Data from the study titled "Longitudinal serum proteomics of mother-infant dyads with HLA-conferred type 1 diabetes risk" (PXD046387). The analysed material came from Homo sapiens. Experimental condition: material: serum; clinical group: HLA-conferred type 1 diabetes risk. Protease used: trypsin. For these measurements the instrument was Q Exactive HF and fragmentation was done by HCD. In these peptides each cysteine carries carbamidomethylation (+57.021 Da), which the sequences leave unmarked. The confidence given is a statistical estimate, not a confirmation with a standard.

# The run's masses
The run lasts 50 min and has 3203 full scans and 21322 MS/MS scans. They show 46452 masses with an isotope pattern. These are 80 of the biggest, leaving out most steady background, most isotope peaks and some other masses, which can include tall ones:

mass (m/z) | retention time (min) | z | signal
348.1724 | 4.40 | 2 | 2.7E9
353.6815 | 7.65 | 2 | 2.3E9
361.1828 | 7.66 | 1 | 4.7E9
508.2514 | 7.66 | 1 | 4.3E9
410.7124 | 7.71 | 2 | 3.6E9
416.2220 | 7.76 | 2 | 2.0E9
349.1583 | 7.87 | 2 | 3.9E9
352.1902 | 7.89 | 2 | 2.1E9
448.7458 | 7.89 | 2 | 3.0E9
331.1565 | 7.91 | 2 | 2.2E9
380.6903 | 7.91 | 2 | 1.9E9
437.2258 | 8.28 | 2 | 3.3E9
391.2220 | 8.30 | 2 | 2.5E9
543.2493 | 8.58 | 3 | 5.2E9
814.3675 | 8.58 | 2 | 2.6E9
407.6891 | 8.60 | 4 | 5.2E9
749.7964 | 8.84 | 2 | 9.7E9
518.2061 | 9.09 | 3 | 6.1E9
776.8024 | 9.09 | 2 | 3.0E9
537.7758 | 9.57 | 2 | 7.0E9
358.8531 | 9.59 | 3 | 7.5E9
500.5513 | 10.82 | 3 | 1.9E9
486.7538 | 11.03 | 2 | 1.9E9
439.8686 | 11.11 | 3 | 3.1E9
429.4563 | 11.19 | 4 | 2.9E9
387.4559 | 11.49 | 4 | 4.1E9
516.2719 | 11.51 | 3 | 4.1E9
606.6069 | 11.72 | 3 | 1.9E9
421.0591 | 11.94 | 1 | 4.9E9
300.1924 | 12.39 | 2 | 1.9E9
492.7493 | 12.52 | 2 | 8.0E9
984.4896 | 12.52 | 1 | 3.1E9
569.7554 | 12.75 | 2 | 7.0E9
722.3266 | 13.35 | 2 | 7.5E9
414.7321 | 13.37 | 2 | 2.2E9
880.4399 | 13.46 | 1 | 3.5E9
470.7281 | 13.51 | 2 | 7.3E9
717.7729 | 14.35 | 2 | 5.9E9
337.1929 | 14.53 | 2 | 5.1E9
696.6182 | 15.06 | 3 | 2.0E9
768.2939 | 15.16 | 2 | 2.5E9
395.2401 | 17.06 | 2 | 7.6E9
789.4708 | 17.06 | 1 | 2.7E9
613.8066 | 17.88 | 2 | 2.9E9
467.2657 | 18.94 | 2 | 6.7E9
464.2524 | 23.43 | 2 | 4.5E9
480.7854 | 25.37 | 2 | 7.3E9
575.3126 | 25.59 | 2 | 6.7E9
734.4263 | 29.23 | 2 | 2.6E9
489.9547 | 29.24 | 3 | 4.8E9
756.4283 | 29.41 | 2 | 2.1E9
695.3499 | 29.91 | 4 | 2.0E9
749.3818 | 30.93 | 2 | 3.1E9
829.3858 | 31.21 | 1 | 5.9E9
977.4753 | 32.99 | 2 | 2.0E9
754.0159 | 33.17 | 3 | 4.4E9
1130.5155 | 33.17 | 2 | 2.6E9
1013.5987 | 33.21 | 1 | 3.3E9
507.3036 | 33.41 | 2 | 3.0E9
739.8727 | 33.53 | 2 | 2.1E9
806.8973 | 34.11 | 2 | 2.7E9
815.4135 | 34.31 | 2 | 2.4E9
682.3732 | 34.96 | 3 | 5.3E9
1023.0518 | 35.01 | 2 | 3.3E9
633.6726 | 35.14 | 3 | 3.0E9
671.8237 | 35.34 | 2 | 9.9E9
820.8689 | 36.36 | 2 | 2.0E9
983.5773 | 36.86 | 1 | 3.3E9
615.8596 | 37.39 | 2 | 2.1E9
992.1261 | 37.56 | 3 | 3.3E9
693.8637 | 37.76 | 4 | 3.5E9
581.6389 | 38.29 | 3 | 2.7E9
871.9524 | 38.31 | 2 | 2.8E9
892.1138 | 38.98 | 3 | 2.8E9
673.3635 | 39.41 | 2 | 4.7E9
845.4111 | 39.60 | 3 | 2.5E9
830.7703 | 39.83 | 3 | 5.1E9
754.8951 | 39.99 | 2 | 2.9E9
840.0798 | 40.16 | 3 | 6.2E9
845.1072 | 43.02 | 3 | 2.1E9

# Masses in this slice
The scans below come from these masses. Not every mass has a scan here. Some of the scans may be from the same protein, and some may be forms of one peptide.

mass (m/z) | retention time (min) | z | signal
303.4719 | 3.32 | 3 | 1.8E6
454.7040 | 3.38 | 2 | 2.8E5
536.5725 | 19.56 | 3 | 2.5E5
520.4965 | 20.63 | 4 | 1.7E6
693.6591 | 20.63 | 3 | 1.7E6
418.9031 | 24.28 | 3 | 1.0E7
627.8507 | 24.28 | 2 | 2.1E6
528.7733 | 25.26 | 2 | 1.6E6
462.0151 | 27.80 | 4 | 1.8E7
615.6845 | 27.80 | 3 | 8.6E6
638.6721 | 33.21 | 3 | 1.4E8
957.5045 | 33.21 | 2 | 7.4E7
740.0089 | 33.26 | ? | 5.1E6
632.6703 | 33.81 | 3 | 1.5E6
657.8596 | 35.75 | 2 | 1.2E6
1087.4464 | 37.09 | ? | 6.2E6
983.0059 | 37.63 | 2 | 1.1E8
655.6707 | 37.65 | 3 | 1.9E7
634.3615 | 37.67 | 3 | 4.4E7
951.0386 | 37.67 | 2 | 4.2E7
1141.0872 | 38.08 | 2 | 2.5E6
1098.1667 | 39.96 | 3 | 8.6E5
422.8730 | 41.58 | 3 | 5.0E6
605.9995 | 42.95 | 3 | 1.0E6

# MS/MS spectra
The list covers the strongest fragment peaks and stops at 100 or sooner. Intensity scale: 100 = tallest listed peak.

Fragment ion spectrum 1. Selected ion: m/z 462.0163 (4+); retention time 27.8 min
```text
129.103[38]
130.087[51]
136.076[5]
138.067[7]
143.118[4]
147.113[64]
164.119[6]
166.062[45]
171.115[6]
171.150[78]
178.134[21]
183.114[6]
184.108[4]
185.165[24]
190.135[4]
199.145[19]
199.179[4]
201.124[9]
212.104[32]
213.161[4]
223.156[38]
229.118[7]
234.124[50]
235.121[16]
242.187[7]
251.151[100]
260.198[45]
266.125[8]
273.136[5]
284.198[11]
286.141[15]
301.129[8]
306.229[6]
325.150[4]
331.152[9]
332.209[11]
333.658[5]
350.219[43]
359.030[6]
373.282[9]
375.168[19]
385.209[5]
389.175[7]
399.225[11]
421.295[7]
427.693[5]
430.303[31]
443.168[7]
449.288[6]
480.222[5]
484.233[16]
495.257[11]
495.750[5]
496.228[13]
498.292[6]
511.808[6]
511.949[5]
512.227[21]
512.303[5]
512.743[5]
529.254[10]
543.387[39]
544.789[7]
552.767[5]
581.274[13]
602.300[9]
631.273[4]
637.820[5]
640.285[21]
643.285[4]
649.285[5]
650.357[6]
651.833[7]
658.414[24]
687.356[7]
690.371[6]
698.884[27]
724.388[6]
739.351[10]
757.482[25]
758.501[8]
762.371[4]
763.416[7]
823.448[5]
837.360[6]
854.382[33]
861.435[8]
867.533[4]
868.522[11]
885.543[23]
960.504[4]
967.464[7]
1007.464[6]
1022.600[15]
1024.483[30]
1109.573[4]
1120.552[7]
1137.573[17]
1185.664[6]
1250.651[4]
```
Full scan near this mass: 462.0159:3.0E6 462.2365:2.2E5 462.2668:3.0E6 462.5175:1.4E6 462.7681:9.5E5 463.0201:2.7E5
Marked peaks:
129.103  y1-H2O
130.087  y1-NH3
136.076  immonium Y
147.113  y1
171.150  a2
199.145  b2
242.187  y2-H2O
260.198  y2
284.198  internal IGL
286.141  internal DIG
350.219  internal VLH
373.282  y3
375.168  internal PNY
385.209  internal VDIG
399.225  internal DIGL
421.295  a4
430.303  y4
449.288  b4
480.222  internal HQVD
511.808  y9++
511.949  y13+++
512.227  internal HPNY
543.387  y5
544.789  b9++
640.285  internal PNYHQ
650.357  y11++
651.833  b11++
658.414  y6
690.371  y12-NH3++
698.884  y12++
739.351  internal PNYHQV
757.482  y7
823.448  b7
867.533  y8-H2O
868.522  y8-NH3
885.543  y8
960.504  b8
1022.600  y9
1185.664  y10
ID: VVLHPNYHQVDIGLIK [0.99]

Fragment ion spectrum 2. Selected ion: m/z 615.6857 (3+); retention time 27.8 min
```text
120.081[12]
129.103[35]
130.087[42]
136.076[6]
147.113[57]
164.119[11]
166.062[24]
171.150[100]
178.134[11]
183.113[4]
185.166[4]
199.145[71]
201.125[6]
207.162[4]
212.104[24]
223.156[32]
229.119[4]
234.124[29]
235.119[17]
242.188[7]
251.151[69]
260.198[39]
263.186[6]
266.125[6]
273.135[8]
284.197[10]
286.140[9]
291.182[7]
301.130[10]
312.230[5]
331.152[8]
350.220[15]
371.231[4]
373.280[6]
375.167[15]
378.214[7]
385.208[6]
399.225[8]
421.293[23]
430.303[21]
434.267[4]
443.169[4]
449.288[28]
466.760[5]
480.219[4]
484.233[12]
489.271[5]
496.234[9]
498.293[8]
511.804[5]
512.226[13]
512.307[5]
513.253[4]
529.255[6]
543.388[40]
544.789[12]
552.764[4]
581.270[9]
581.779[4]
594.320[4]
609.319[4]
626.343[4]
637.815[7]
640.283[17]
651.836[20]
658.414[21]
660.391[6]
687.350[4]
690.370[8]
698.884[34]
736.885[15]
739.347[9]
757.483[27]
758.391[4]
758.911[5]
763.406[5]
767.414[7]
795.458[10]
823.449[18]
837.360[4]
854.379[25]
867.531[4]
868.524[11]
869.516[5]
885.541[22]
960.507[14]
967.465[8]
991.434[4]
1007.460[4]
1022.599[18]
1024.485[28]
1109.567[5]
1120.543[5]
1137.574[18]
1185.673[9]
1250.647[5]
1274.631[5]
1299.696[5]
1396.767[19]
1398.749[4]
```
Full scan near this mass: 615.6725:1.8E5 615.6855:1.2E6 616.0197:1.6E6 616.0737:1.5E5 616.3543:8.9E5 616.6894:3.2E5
Same neutral mass as scan 1, in a different charge state and at about the same time. Recurring here: that scan's y5, y6, y7, y8, y9, y9++, y10 and y12++.
Marked peaks:
129.103  y1-H2O
130.087  y1-NH3
136.076  immonium Y
147.113  y1
171.150  a2
199.145  b2
201.125  internal DI-CO
212.104  internal PN
223.156  internal LH-CO
229.119  internal DI
235.119  internal HP
242.188  y2-H2O
251.151  internal LH
260.198  y2
266.125  internal HQ
273.135  internal YH-CO
284.197  internal IGL
286.140  internal DIG
301.130  internal YH
312.230  b3
350.220  internal VLH
373.280  y3
375.167  internal PNY
385.208  internal VDIG
399.225  internal DIGL
421.293  a4
430.303  y4
434.267  y8-H2O++
449.288  b4
480.219  internal HQVD
511.804  y9++
512.226  internal HPNY
512.307  y9++ isotope
543.388  y5
544.789  b9++
594.320  b10++
640.283  internal PNYHQ
651.836  b11++
658.414  y6
660.391  b6
690.370  y12-NH3++
698.884  y12++
736.885  b13++
757.483  y7
767.414  y13++
795.458  a7
823.449  b7
867.531  y8-H2O
868.524  y8-NH3
885.541  y8
960.507  b8
1022.599  y9
1185.673  y10
1299.696  y11
1396.767  y12
ID: VVLHPNYHQVDIGLIK [0.99]

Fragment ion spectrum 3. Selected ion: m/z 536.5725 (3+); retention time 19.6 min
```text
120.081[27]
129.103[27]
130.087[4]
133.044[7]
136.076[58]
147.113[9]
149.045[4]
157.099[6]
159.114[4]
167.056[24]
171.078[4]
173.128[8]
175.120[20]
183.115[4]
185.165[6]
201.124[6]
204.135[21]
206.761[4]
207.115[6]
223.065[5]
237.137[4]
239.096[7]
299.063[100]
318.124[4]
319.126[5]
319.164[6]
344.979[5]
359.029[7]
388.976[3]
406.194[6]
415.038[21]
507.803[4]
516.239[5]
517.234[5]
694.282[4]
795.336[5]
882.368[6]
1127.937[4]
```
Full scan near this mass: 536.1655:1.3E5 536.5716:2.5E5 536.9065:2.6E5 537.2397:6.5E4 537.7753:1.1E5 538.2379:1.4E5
Marked peaks:
120.081  immonium F
129.103  a2
130.087  y1-NH3
133.044  immonium C(cam)
136.076  immonium Y
147.113  y1
157.099  b2
204.135  y2
319.164  y3
406.194  y4
516.239  y5-H2O
517.234  y5-NH3
694.282  y6
795.336  y7
882.368  y8
ID: VGATSFYSTCQSN(+0.98)GK [0.99]

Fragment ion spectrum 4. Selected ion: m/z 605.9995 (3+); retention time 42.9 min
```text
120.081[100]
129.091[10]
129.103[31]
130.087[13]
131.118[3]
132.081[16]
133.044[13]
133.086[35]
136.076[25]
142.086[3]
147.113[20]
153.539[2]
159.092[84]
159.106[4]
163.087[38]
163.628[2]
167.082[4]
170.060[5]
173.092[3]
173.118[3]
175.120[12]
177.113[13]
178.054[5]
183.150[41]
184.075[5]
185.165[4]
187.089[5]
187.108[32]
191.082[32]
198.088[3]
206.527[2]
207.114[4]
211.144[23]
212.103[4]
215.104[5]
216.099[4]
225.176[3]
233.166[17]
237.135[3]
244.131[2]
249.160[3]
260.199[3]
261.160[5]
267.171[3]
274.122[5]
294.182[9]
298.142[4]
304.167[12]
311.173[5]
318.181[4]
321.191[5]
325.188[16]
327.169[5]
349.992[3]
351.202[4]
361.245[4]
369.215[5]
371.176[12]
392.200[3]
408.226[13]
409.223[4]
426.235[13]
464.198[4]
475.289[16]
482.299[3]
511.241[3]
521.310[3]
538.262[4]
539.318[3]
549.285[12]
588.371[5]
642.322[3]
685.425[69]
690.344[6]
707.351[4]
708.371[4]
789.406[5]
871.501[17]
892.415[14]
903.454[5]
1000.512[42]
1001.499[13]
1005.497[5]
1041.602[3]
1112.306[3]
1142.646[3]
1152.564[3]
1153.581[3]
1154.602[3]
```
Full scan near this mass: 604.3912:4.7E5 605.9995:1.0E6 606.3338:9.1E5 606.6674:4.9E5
Marked peaks:
120.081  immonium F
129.103  y1-H2O
130.087  y1-NH3
133.044  immonium C(cam)
147.113  y1
159.092  immonium W
163.087  a1
183.150  internal PL-CO
191.082  b1
198.088  internal NT-H2O
211.144  internal PL
216.099  internal NT
260.199  y2
274.122  internal IC
304.167  b2
325.188  internal PIN
361.245  y3
369.215  internal PLTG
371.176  internal ICP
426.235  internal PINT
464.198  b3
475.289  y4
482.299  internal PLTGL
521.310  y9++
539.318  internal PINTL
588.371  y5
685.425  y6
871.501  y7
1041.602  y9
1142.646  y10
ID: (+43.01)-FICPLTGLWPINTLK [0.90]

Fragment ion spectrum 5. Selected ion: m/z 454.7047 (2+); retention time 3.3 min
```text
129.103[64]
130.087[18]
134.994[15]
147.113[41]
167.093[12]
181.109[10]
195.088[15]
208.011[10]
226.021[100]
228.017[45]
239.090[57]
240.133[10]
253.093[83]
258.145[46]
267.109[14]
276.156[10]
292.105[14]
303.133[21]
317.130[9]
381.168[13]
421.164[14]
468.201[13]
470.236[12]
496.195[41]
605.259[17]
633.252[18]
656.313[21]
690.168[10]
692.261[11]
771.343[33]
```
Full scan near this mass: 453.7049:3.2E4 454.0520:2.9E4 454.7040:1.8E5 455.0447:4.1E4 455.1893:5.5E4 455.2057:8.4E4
Marked peaks:
129.103  y1-H2O
130.087  y1-NH3
147.113  y1
167.093  internal GH-CO
195.088  internal GH
253.093  b2
258.145  y2-H2O
267.109  internal HE
276.156  y2
317.130  b5++
381.168  internal WGH
421.164  b3-H2O
468.201  a4
470.236  y4
496.195  b4
605.259  a5
633.252  b5
656.313  y5
771.343  y6
ID: HDWGHEK [0.99]

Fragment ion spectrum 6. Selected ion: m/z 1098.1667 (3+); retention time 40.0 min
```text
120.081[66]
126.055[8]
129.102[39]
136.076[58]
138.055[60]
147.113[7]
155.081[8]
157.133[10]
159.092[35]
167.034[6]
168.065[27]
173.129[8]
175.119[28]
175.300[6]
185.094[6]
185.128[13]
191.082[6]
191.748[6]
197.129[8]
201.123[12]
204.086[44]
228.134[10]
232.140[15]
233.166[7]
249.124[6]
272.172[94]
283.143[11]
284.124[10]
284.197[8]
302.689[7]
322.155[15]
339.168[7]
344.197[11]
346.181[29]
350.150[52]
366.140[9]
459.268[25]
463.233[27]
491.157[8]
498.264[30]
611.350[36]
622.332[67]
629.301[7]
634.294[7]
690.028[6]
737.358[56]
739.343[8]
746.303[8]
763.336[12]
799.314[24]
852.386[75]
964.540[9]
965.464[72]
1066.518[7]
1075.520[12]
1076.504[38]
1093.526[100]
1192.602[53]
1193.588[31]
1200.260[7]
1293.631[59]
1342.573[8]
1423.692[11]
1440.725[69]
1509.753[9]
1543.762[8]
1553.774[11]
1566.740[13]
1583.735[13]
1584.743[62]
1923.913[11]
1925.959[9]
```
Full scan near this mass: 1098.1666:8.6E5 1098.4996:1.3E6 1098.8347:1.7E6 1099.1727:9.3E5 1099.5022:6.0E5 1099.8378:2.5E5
Marked peaks:
120.081  immonium F
136.076  immonium Y
157.133  internal AI-CO
159.092  immonium W
173.129  internal TV-CO
175.119  y1
185.128  internal AI
201.123  internal TV
228.134  internal VQ
232.140  y2
249.124  internal FT
322.155  a2
346.181  y3
350.150  b2
459.268  y4
463.233  b3
491.157  internal NECS
622.332  y5
634.294  b5
737.358  y6
746.303  b6-NH3
763.336  b6
852.386  y7
965.464  y8
1075.520  y9-H2O
1076.504  y9-NH3
1093.526  y9
1192.602  y10
1293.631  y11
1423.692  y12-NH3
1440.725  y12
1553.774  y13
ID: YWLGNECSQDESGAAAIFTVQLDDYLNGR [0.99]

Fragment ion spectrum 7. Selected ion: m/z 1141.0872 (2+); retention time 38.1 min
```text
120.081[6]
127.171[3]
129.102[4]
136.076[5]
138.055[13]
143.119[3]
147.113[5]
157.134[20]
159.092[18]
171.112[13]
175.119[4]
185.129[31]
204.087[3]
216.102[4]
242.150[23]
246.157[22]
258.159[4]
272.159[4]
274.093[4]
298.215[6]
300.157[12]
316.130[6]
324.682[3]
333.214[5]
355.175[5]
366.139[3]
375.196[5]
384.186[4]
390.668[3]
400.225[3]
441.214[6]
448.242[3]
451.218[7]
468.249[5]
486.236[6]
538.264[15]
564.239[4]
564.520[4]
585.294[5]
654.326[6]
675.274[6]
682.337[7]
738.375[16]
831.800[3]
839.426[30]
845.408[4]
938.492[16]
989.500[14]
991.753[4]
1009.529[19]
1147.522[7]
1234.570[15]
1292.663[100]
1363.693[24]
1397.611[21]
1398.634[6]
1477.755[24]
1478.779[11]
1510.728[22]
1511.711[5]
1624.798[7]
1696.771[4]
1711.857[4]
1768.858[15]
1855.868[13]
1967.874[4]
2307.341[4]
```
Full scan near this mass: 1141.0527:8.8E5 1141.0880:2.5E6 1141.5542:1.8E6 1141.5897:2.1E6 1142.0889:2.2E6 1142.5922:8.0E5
Marked peaks:
120.081  immonium F
136.076  immonium Y
157.134  a2
159.092  immonium W
175.119  y1
185.129  b2
242.150  internal LQ
246.157  y2
272.159  internal AVT
298.215  b3
355.175  internal APW
375.196  y3
538.264  y4
738.375  y6
839.426  y7
938.492  y8
989.500  b10
1009.529  y9
1292.663  y11
1363.693  y12
1477.755  y13
1624.798  y14
1711.857  y15
1768.858  y16
1855.868  y17
ID: AILQSGSFNAPWAVTSLYEAR [0.99]
Probable second peptide in the scan: GLEWVSVIYSGGSTYYADSVK, 2+, precursor 1141.06. Ions: y1 147.113, b2 171.112, b3 300.157, y3 333.214, y4 448.242, b4 486.236, y6 682.337, y7 845.408, y11 1147.522

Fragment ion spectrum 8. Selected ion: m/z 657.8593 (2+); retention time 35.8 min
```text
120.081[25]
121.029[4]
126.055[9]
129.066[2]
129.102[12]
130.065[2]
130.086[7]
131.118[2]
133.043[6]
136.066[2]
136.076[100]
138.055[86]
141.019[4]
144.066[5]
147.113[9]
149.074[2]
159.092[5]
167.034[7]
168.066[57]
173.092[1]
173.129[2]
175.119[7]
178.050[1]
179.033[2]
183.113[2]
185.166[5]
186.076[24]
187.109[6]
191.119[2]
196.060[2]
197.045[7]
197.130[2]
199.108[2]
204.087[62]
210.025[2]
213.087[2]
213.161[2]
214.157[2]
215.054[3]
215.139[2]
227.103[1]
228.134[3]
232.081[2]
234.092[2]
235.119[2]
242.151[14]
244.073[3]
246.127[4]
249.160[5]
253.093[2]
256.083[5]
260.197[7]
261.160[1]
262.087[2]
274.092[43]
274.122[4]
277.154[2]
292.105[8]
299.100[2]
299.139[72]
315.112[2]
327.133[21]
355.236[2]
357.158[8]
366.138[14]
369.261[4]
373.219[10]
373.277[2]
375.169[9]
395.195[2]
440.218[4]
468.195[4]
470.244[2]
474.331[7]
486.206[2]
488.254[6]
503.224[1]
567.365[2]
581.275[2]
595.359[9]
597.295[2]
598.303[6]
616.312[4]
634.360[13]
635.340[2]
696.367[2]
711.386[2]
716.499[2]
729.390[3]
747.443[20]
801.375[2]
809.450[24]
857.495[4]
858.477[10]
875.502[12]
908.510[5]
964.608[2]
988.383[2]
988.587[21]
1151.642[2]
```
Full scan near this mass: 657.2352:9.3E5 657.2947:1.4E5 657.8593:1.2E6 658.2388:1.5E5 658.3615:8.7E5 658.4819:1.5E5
Marked peaks:
129.102  y1-H2O
130.086  y1-NH3
133.043  immonium C(cam)
136.076  immonium Y
147.113  y1
260.197  y2
299.139  a2
327.133  b2
355.236  internal LQI
357.158  internal ICT-H2O
373.277  y3
375.169  internal ICT
440.218  b3
474.331  y4
488.254  internal ICTL
503.224  internal QICT
634.360  y5
747.443  y6
857.495  y7-H2O
858.477  y7-NH3
875.502  y7
988.587  y8
1151.642  y9
ID: YYLQICTLLK [0.99]

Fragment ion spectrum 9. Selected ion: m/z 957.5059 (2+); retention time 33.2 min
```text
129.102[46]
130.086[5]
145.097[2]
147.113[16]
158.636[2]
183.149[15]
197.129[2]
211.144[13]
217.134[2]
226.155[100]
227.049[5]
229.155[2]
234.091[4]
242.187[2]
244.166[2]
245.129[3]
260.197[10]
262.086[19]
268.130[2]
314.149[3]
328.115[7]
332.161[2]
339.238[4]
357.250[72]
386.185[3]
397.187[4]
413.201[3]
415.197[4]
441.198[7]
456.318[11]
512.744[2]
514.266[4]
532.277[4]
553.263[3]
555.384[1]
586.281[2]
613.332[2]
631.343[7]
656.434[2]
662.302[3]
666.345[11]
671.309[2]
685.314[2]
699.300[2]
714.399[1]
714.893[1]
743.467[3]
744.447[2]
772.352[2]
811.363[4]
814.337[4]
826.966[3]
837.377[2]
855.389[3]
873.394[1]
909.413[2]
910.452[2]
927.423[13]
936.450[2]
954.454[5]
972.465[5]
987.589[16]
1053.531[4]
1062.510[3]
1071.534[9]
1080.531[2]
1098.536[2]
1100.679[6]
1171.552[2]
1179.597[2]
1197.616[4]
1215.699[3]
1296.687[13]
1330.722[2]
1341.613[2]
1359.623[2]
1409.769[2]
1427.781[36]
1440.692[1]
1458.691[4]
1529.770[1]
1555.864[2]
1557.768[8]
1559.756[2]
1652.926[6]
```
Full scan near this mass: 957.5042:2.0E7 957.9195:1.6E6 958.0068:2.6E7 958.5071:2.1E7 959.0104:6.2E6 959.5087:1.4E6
Marked peaks:
129.102  y1-H2O
130.086  y1-NH3
147.113  y1
183.149  internal LP-CO
197.129  internal VP
211.144  internal LP
217.134  internal PF-CO
226.155  internal PK
234.091  a2
242.187  y2-H2O
245.129  internal PF
260.197  y2
262.086  b2
314.149  internal PFS-H2O
328.115  internal PDD
332.161  internal PFS
339.238  y3-H2O
357.250  y3
386.185  internal CPK
441.198  internal PDDL
456.318  y4
512.744  b9++
532.277  internal PFSTV
553.263  internal PKPDD
555.384  y5
586.281  b10++
631.343  internal PFSTVV
656.434  y6
666.345  internal PKPDDL
671.309  b12-H2O++
714.399  y13++
743.467  y7
814.337  b7
826.966  y15++
909.413  b8-H2O
927.423  b8
987.589  y9
1100.679  y10
1171.552  b10
1215.699  y11
1330.722  y12
1341.613  b12-H2O
1359.623  b12
1409.769  y13-H2O
1427.781  y13
1440.692  b13-H2O
1458.691  b13
1529.770  a14
1555.864  y14
1557.768  b14
1652.926  y15
ID: TCPKPDDLPFSTVVPLK [0.99]

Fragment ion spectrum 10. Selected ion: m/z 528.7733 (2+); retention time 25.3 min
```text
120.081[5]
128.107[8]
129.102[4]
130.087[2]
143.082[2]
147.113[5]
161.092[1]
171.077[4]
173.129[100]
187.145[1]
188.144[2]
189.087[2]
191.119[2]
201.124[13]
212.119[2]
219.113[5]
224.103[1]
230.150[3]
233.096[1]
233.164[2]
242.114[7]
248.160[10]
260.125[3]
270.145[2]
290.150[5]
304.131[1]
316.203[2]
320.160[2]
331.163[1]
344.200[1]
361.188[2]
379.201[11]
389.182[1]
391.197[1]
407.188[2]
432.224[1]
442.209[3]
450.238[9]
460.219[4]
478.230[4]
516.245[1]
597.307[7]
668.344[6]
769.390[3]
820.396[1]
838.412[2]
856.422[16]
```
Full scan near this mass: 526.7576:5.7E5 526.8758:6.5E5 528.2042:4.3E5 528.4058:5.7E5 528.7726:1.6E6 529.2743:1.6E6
Marked peaks:
120.081  immonium F
129.102  y1-H2O
130.087  y1-NH3
147.113  y1
161.092  internal ST-CO
171.077  internal ST-H2O
173.129  a2
189.087  internal ST
191.119  internal AF-CO
201.124  b2
219.113  internal AF
230.150  y2-H2O
233.096  internal MT
242.114  internal STA-H2O
248.160  y2
260.125  internal STA
270.145  b3-H2O
290.150  y5-H2O++
304.131  internal AMT
320.160  internal TAF
361.188  y3-H2O
379.201  y3
391.197  internal TAFA
432.224  y4-H2O
450.238  y4
597.307  y5
668.344  y6
769.390  y7
838.412  y8-H2O
856.422  y8
ID: SISTAFAMTK [0.99]

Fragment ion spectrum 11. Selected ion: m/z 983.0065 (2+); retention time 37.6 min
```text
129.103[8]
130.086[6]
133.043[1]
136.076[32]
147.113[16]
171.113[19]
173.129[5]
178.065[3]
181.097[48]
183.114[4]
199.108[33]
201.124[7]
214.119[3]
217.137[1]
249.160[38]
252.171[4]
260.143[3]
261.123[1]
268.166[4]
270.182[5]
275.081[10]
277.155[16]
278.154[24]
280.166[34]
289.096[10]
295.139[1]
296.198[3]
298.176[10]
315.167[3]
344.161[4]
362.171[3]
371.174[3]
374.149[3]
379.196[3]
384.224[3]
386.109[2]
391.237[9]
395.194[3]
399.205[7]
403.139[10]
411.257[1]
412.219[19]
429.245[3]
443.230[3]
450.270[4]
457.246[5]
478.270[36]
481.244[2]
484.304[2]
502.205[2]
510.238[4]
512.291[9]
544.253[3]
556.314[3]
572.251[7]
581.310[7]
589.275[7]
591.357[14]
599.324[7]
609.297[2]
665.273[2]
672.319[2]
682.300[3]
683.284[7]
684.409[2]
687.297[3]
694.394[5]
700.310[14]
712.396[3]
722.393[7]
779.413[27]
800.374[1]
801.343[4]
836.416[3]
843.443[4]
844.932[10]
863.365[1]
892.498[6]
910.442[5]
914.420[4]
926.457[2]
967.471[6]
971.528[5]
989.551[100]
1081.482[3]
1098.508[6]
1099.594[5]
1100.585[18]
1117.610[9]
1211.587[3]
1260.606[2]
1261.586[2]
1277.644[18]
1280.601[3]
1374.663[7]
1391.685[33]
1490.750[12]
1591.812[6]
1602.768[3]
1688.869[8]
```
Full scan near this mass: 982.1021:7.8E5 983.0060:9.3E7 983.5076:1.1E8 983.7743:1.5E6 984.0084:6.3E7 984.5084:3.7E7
Marked peaks:
129.103  y1-H2O
130.086  y1-NH3
133.043  immonium C(cam)
136.076  immonium Y
147.113  y1
171.113  internal LG
173.129  internal TV-CO
181.097  internal PT-H2O
183.114  internal TV-H2O
199.108  internal PT
201.124  internal TV
214.119  internal VN
249.160  a2
260.143  y2-H2O
261.123  y2-NH3
268.166  internal PLG
275.081  internal NC
277.155  b2
278.154  y2
280.166  internal PTV-H2O
289.096  internal CQ
298.176  internal PTV
315.167  internal TVN
344.161  internal YPT-H2O
362.171  internal YPT
374.149  internal VNC
391.237  y3
399.205  internal PLGM
403.139  internal NCQ
412.219  internal PTVN
457.246  b4-H2O
478.270  y4
502.205  internal VNCQ
512.291  internal PLGMI
556.314  b5-H2O
572.251  internal PTVNC
591.357  y5
599.324  internal PLGMIS
700.310  internal PTVNCQ
722.393  y6
779.413  y7
836.416  y15-NH3++
844.932  y15++
892.498  y8
926.457  y16++
989.551  y9
1099.594  y10-H2O
1100.585  y10-NH3
1117.610  y10
1260.606  y11-NH3
1277.644  y11
1374.663  b12
1391.685  y12
1490.750  y13
1591.812  y14
1688.869  y15
ID: IYPTVNCQPLGMISLMK [0.99]

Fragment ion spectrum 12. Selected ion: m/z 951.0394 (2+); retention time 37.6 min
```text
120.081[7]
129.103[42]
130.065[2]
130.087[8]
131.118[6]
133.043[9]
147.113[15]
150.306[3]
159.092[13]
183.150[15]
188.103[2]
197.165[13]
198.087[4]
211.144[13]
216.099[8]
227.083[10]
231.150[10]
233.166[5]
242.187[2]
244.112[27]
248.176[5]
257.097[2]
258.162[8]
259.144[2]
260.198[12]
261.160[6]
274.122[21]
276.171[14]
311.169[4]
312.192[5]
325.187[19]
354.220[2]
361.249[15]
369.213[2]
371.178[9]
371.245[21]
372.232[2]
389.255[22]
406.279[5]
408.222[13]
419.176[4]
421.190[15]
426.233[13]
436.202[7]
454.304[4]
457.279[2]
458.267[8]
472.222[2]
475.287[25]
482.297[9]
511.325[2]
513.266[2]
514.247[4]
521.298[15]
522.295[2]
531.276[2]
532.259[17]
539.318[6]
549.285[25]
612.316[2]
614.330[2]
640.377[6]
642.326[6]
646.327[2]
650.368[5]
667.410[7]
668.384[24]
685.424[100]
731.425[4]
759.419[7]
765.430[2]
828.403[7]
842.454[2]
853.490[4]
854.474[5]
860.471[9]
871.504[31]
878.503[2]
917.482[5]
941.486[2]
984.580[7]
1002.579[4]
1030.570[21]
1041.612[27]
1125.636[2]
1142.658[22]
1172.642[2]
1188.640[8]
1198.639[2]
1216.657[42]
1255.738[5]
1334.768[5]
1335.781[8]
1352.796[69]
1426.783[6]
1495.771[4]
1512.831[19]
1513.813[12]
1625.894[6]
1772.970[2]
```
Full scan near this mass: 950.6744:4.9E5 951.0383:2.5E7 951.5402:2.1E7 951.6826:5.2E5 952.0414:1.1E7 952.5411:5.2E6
Against scan 4, the neutral mass is about 85.09 Da heavier. The peaks in common include that scan's y2, y3, y4, y6, y7, y9, y9++ and y10. Moved by the same mass: scan 4's b1 to 276.171 (b2 here), b2 to 389.255 (b3 here), b3 to 549.285 (b4 here).
Marked peaks:
120.081  immonium F
129.103  y1-H2O
130.087  y1-NH3
133.043  immonium C(cam)
147.113  y1
159.092  immonium W
183.150  internal PL-CO
188.103  internal NT-CO
198.087  internal NT-H2O
211.144  internal PL
216.099  internal NT
233.166  internal FI-CO
242.187  y2-H2O
248.176  a2
258.162  b2-H2O
259.144  b2-NH3
260.198  y2
261.160  internal FI
274.122  internal IC
276.171  b2
312.192  internal PLT
325.187  internal PIN
361.249  y3
369.213  internal PLTG
371.178  internal ICP
371.245  b3-H2O
372.232  b3-NH3
389.255  b3
421.190  internal FIC
426.233  internal PINT
457.279  y4-H2O
458.267  y4-NH3
472.222  internal CPLT
475.287  y4
482.297  internal PLTGL
521.298  y9++
531.276  b4-H2O
532.259  b4-NH3
539.318  internal PINTL
549.285  b4
646.327  b5
667.410  y6-H2O
668.384  y12-NH3++
685.424  y6
731.425  a6
759.419  b6
842.454  b7-H2O
853.490  y7-H2O
854.474  y7-NH3
860.471  b7
871.504  y7
917.482  b8
984.580  y8
1002.579  a9
1030.570  b9
1041.612  y9
1125.636  y10-NH3
1142.658  y10
1198.639  b10-H2O
1216.657  b10
1255.738  y11
1334.768  y12-H2O
1335.781  y12-NH3
1352.796  y12
1426.783  b12
1495.771  y13-NH3
1512.831  y13
1625.894  y14
1772.970  y15
ID: KFICPLTGLWPINTLK [0.99]

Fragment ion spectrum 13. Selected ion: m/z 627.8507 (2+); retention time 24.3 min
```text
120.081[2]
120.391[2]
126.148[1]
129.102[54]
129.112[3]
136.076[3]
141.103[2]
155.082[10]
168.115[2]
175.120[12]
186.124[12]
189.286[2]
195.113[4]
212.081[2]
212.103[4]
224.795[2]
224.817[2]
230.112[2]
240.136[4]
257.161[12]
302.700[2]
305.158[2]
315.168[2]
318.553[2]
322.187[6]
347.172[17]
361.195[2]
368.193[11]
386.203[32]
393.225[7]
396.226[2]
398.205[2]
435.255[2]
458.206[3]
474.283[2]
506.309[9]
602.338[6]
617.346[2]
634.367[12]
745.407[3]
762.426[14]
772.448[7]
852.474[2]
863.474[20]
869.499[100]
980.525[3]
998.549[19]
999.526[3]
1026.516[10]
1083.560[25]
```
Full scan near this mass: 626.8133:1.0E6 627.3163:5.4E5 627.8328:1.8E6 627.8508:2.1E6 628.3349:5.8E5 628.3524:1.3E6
Marked peaks:
129.112  immonium R
155.082  internal PG
175.120  y1
186.124  internal GK
240.136  b3-NH3
257.161  b3
315.168  internal GKE
361.195  y2
368.193  b4-H2O
386.203  b4
396.226  internal PGLQ
435.255  y7++
474.283  y3
602.338  y4
772.448  y6
852.474  y7-NH3
869.499  y7
980.525  y8-H2O
998.549  y8
ID: AGKEPGLQIWR [0.99]

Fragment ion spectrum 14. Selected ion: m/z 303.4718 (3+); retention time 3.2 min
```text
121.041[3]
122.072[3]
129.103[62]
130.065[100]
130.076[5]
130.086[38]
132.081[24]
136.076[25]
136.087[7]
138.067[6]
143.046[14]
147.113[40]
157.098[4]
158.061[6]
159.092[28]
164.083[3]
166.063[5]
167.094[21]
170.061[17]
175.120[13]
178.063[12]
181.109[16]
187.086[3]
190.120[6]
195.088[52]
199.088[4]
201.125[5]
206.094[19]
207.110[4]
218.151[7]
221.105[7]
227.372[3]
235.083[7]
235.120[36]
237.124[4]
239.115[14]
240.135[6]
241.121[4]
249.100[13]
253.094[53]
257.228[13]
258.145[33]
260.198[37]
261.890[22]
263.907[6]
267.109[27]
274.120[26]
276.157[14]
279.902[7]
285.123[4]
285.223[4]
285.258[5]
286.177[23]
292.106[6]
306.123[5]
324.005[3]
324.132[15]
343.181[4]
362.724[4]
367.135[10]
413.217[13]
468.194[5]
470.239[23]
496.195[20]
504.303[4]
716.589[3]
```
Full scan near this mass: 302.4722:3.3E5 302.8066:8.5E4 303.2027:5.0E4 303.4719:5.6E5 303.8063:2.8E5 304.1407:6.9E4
Same neutral mass as scan 5, in a different charge state and at about the same time. Shared peaks include scan 5's b2, b4, y1, y2 and y4.
Marked peaks:
129.103  y1-H2O
130.086  y1-NH3
147.113  y1
159.092  immonium W
207.110  y3++
235.083  b2-H2O
253.094  b2
258.145  y2-H2O
276.157  y2
324.132  internal GHE
413.217  y3
470.239  y4
496.195  b4
ID: HDWGHEK [0.99]

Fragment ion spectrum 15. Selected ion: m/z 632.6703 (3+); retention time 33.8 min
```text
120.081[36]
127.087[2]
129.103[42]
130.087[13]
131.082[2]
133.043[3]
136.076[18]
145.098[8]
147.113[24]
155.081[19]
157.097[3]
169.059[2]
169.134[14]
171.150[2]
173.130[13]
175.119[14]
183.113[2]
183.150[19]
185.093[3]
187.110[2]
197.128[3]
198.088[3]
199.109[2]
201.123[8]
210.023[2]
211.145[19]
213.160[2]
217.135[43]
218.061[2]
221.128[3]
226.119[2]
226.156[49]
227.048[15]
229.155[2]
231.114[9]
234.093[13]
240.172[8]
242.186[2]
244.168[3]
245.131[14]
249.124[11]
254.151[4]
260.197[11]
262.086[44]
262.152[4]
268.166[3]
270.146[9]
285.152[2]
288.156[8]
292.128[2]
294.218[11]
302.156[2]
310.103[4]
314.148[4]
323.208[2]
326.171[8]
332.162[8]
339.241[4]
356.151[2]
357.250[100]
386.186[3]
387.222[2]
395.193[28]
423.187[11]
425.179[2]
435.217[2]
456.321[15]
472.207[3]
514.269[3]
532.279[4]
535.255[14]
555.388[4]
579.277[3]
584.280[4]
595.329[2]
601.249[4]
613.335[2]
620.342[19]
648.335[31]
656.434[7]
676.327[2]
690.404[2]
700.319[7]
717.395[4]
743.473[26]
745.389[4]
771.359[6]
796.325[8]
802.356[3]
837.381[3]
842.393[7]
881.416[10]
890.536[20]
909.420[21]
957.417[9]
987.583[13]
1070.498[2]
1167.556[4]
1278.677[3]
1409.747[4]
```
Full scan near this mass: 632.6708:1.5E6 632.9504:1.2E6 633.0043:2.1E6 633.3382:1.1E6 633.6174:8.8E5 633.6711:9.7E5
Marked peaks:
120.081  immonium F
129.103  y1-H2O
130.087  y1-NH3
133.043  immonium C(cam)
147.113  y1
234.093  a2
242.186  y2-H2O
260.197  y2
262.086  b2
270.146  internal STV-H2O
288.156  internal STV
310.103  internal PD(-18.01)D
314.148  internal PFS-H2O
323.208  internal PKP
326.171  internal DLP
332.162  internal PFS
339.241  y3-H2O
357.250  y3
386.186  internal CPK
387.222  internal STVV
423.187  internal PD(-18.01)DL
456.321  y4
532.279  internal PFSTV
535.255  internal PKPD(-18.01)D
555.388  y5
584.280  b5
648.335  y12-NH3++
656.434  y6
743.473  y7
796.325  b7
881.416  a8
890.536  y8
909.420  b8
987.583  y9
1409.747  y13
ID: TCPKPD(-18.01)DLPFSTVVPLK [0.45]; or TCPKPDD(-18.01)LPFSTVVPLK [0.45]
Same sequence; the site is what is uncertain.

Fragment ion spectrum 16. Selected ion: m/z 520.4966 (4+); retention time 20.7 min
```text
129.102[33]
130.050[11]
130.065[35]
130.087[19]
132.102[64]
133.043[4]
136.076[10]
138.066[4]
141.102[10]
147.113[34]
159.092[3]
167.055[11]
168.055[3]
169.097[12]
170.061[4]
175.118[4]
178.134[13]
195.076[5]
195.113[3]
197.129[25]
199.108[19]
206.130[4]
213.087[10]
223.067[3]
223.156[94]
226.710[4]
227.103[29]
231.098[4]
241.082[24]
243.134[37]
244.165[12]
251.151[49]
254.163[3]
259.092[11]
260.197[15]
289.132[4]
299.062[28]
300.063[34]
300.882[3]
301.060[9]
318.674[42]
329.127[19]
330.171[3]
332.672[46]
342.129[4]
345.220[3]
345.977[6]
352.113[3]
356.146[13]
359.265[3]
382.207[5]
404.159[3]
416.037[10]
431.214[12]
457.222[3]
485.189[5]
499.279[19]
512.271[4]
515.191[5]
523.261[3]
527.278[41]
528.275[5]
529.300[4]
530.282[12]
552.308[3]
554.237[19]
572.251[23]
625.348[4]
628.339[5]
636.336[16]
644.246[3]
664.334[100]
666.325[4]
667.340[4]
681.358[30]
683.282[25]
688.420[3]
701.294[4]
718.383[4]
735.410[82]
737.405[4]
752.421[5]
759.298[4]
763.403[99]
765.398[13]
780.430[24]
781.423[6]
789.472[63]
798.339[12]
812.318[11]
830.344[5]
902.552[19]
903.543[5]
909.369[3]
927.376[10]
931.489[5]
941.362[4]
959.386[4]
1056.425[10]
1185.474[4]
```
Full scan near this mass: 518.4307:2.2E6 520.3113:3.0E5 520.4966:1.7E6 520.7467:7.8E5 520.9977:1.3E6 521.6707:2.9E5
Marked peaks:
132.102  y1
133.043  immonium C(cam)
243.134  y2-H2O
254.163  b2
329.127  internal PAC
332.672  b5++
342.129  internal DPE
356.146  internal PEE
382.207  b6++
404.159  internal CKD
457.222  internal PACK
485.189  internal PEEE
499.279  a4
527.278  b4
572.251  internal PACKD
664.334  b5
735.410  a6
763.403  b6
931.489  b8
ID: RPCLHVPACKDPEEEEL [0.90]
Probable second peptide in the scan: HITSLEVIK, 2+, precursor 520.31. Ions: y1 147.113, b2 251.151, y2 260.197, y3 359.265, b6 681.358, b7 780.430, y7 789.472, y8 902.552

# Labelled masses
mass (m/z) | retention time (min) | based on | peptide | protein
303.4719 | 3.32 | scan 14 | HDWGHEK | KNG1
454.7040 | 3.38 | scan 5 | HDWGHEK | KNG1
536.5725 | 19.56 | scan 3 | VGATSFYSTCQSN(+0.98)GK | C1S
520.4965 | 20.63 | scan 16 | RPCLHVPACKDPEEEEL | CFP
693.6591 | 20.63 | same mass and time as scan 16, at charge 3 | RPCLHVPACKDPEEEEL | CFP
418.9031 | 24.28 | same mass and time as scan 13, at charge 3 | AGKEPGLQIWR | GSN
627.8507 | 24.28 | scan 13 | AGKEPGLQIWR | GSN
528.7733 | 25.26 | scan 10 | SISTAFAMTK | SERPINC1
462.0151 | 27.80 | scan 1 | VVLHPNYHQVDIGLIK | HPR
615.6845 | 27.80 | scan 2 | VVLHPNYHQVDIGLIK | HPR
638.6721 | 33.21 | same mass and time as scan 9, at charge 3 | TCPKPDDLPFSTVVPLK | APOH
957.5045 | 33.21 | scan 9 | TCPKPDDLPFSTVVPLK | APOH
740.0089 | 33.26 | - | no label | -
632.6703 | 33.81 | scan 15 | TCPKPD(-18.01)DLPFSTVVPLK (site uncertain) | APOH
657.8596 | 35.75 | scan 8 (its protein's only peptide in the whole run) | YYLQICTLLK | VNN1 (rests on one peptide)
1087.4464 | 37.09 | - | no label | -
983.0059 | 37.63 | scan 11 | IYPTVNCQPLGMISLMK | KNG1
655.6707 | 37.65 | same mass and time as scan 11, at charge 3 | IYPTVNCQPLGMISLMK | KNG1
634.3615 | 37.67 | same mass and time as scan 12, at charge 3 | KFICPLTGLWPINTLK | APOH
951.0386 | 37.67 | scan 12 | KFICPLTGLWPINTLK | APOH
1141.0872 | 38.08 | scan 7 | AILQSGSFNAPWAVTSLYEAR | BCHE
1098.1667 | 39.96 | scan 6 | YWLGNECSQDESGAAAIFTVQLDDYLNGR | GSN
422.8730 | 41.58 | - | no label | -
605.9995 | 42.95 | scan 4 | (+43.01)-FICPLTGLWPINTLK | APOH

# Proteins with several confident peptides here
- Scans 4, 9, 12 and 15: 3 peptides of Beta-2-glycoprotein 1 (APOH, P02749). These scans cover residues 22-38 and 63-78 of its 345 residues.
- Scans 5, 11 and 14: 2 peptides of Kininogen-1 (KNG1, P01042). These scans cover residues 364-380 and 429-435 of its 644 residues.
- Scans 6 and 13: 2 peptides of Gelsolin (GSN, P06396). These scans cover residues 62-72 and 114-142 of its 782 residues.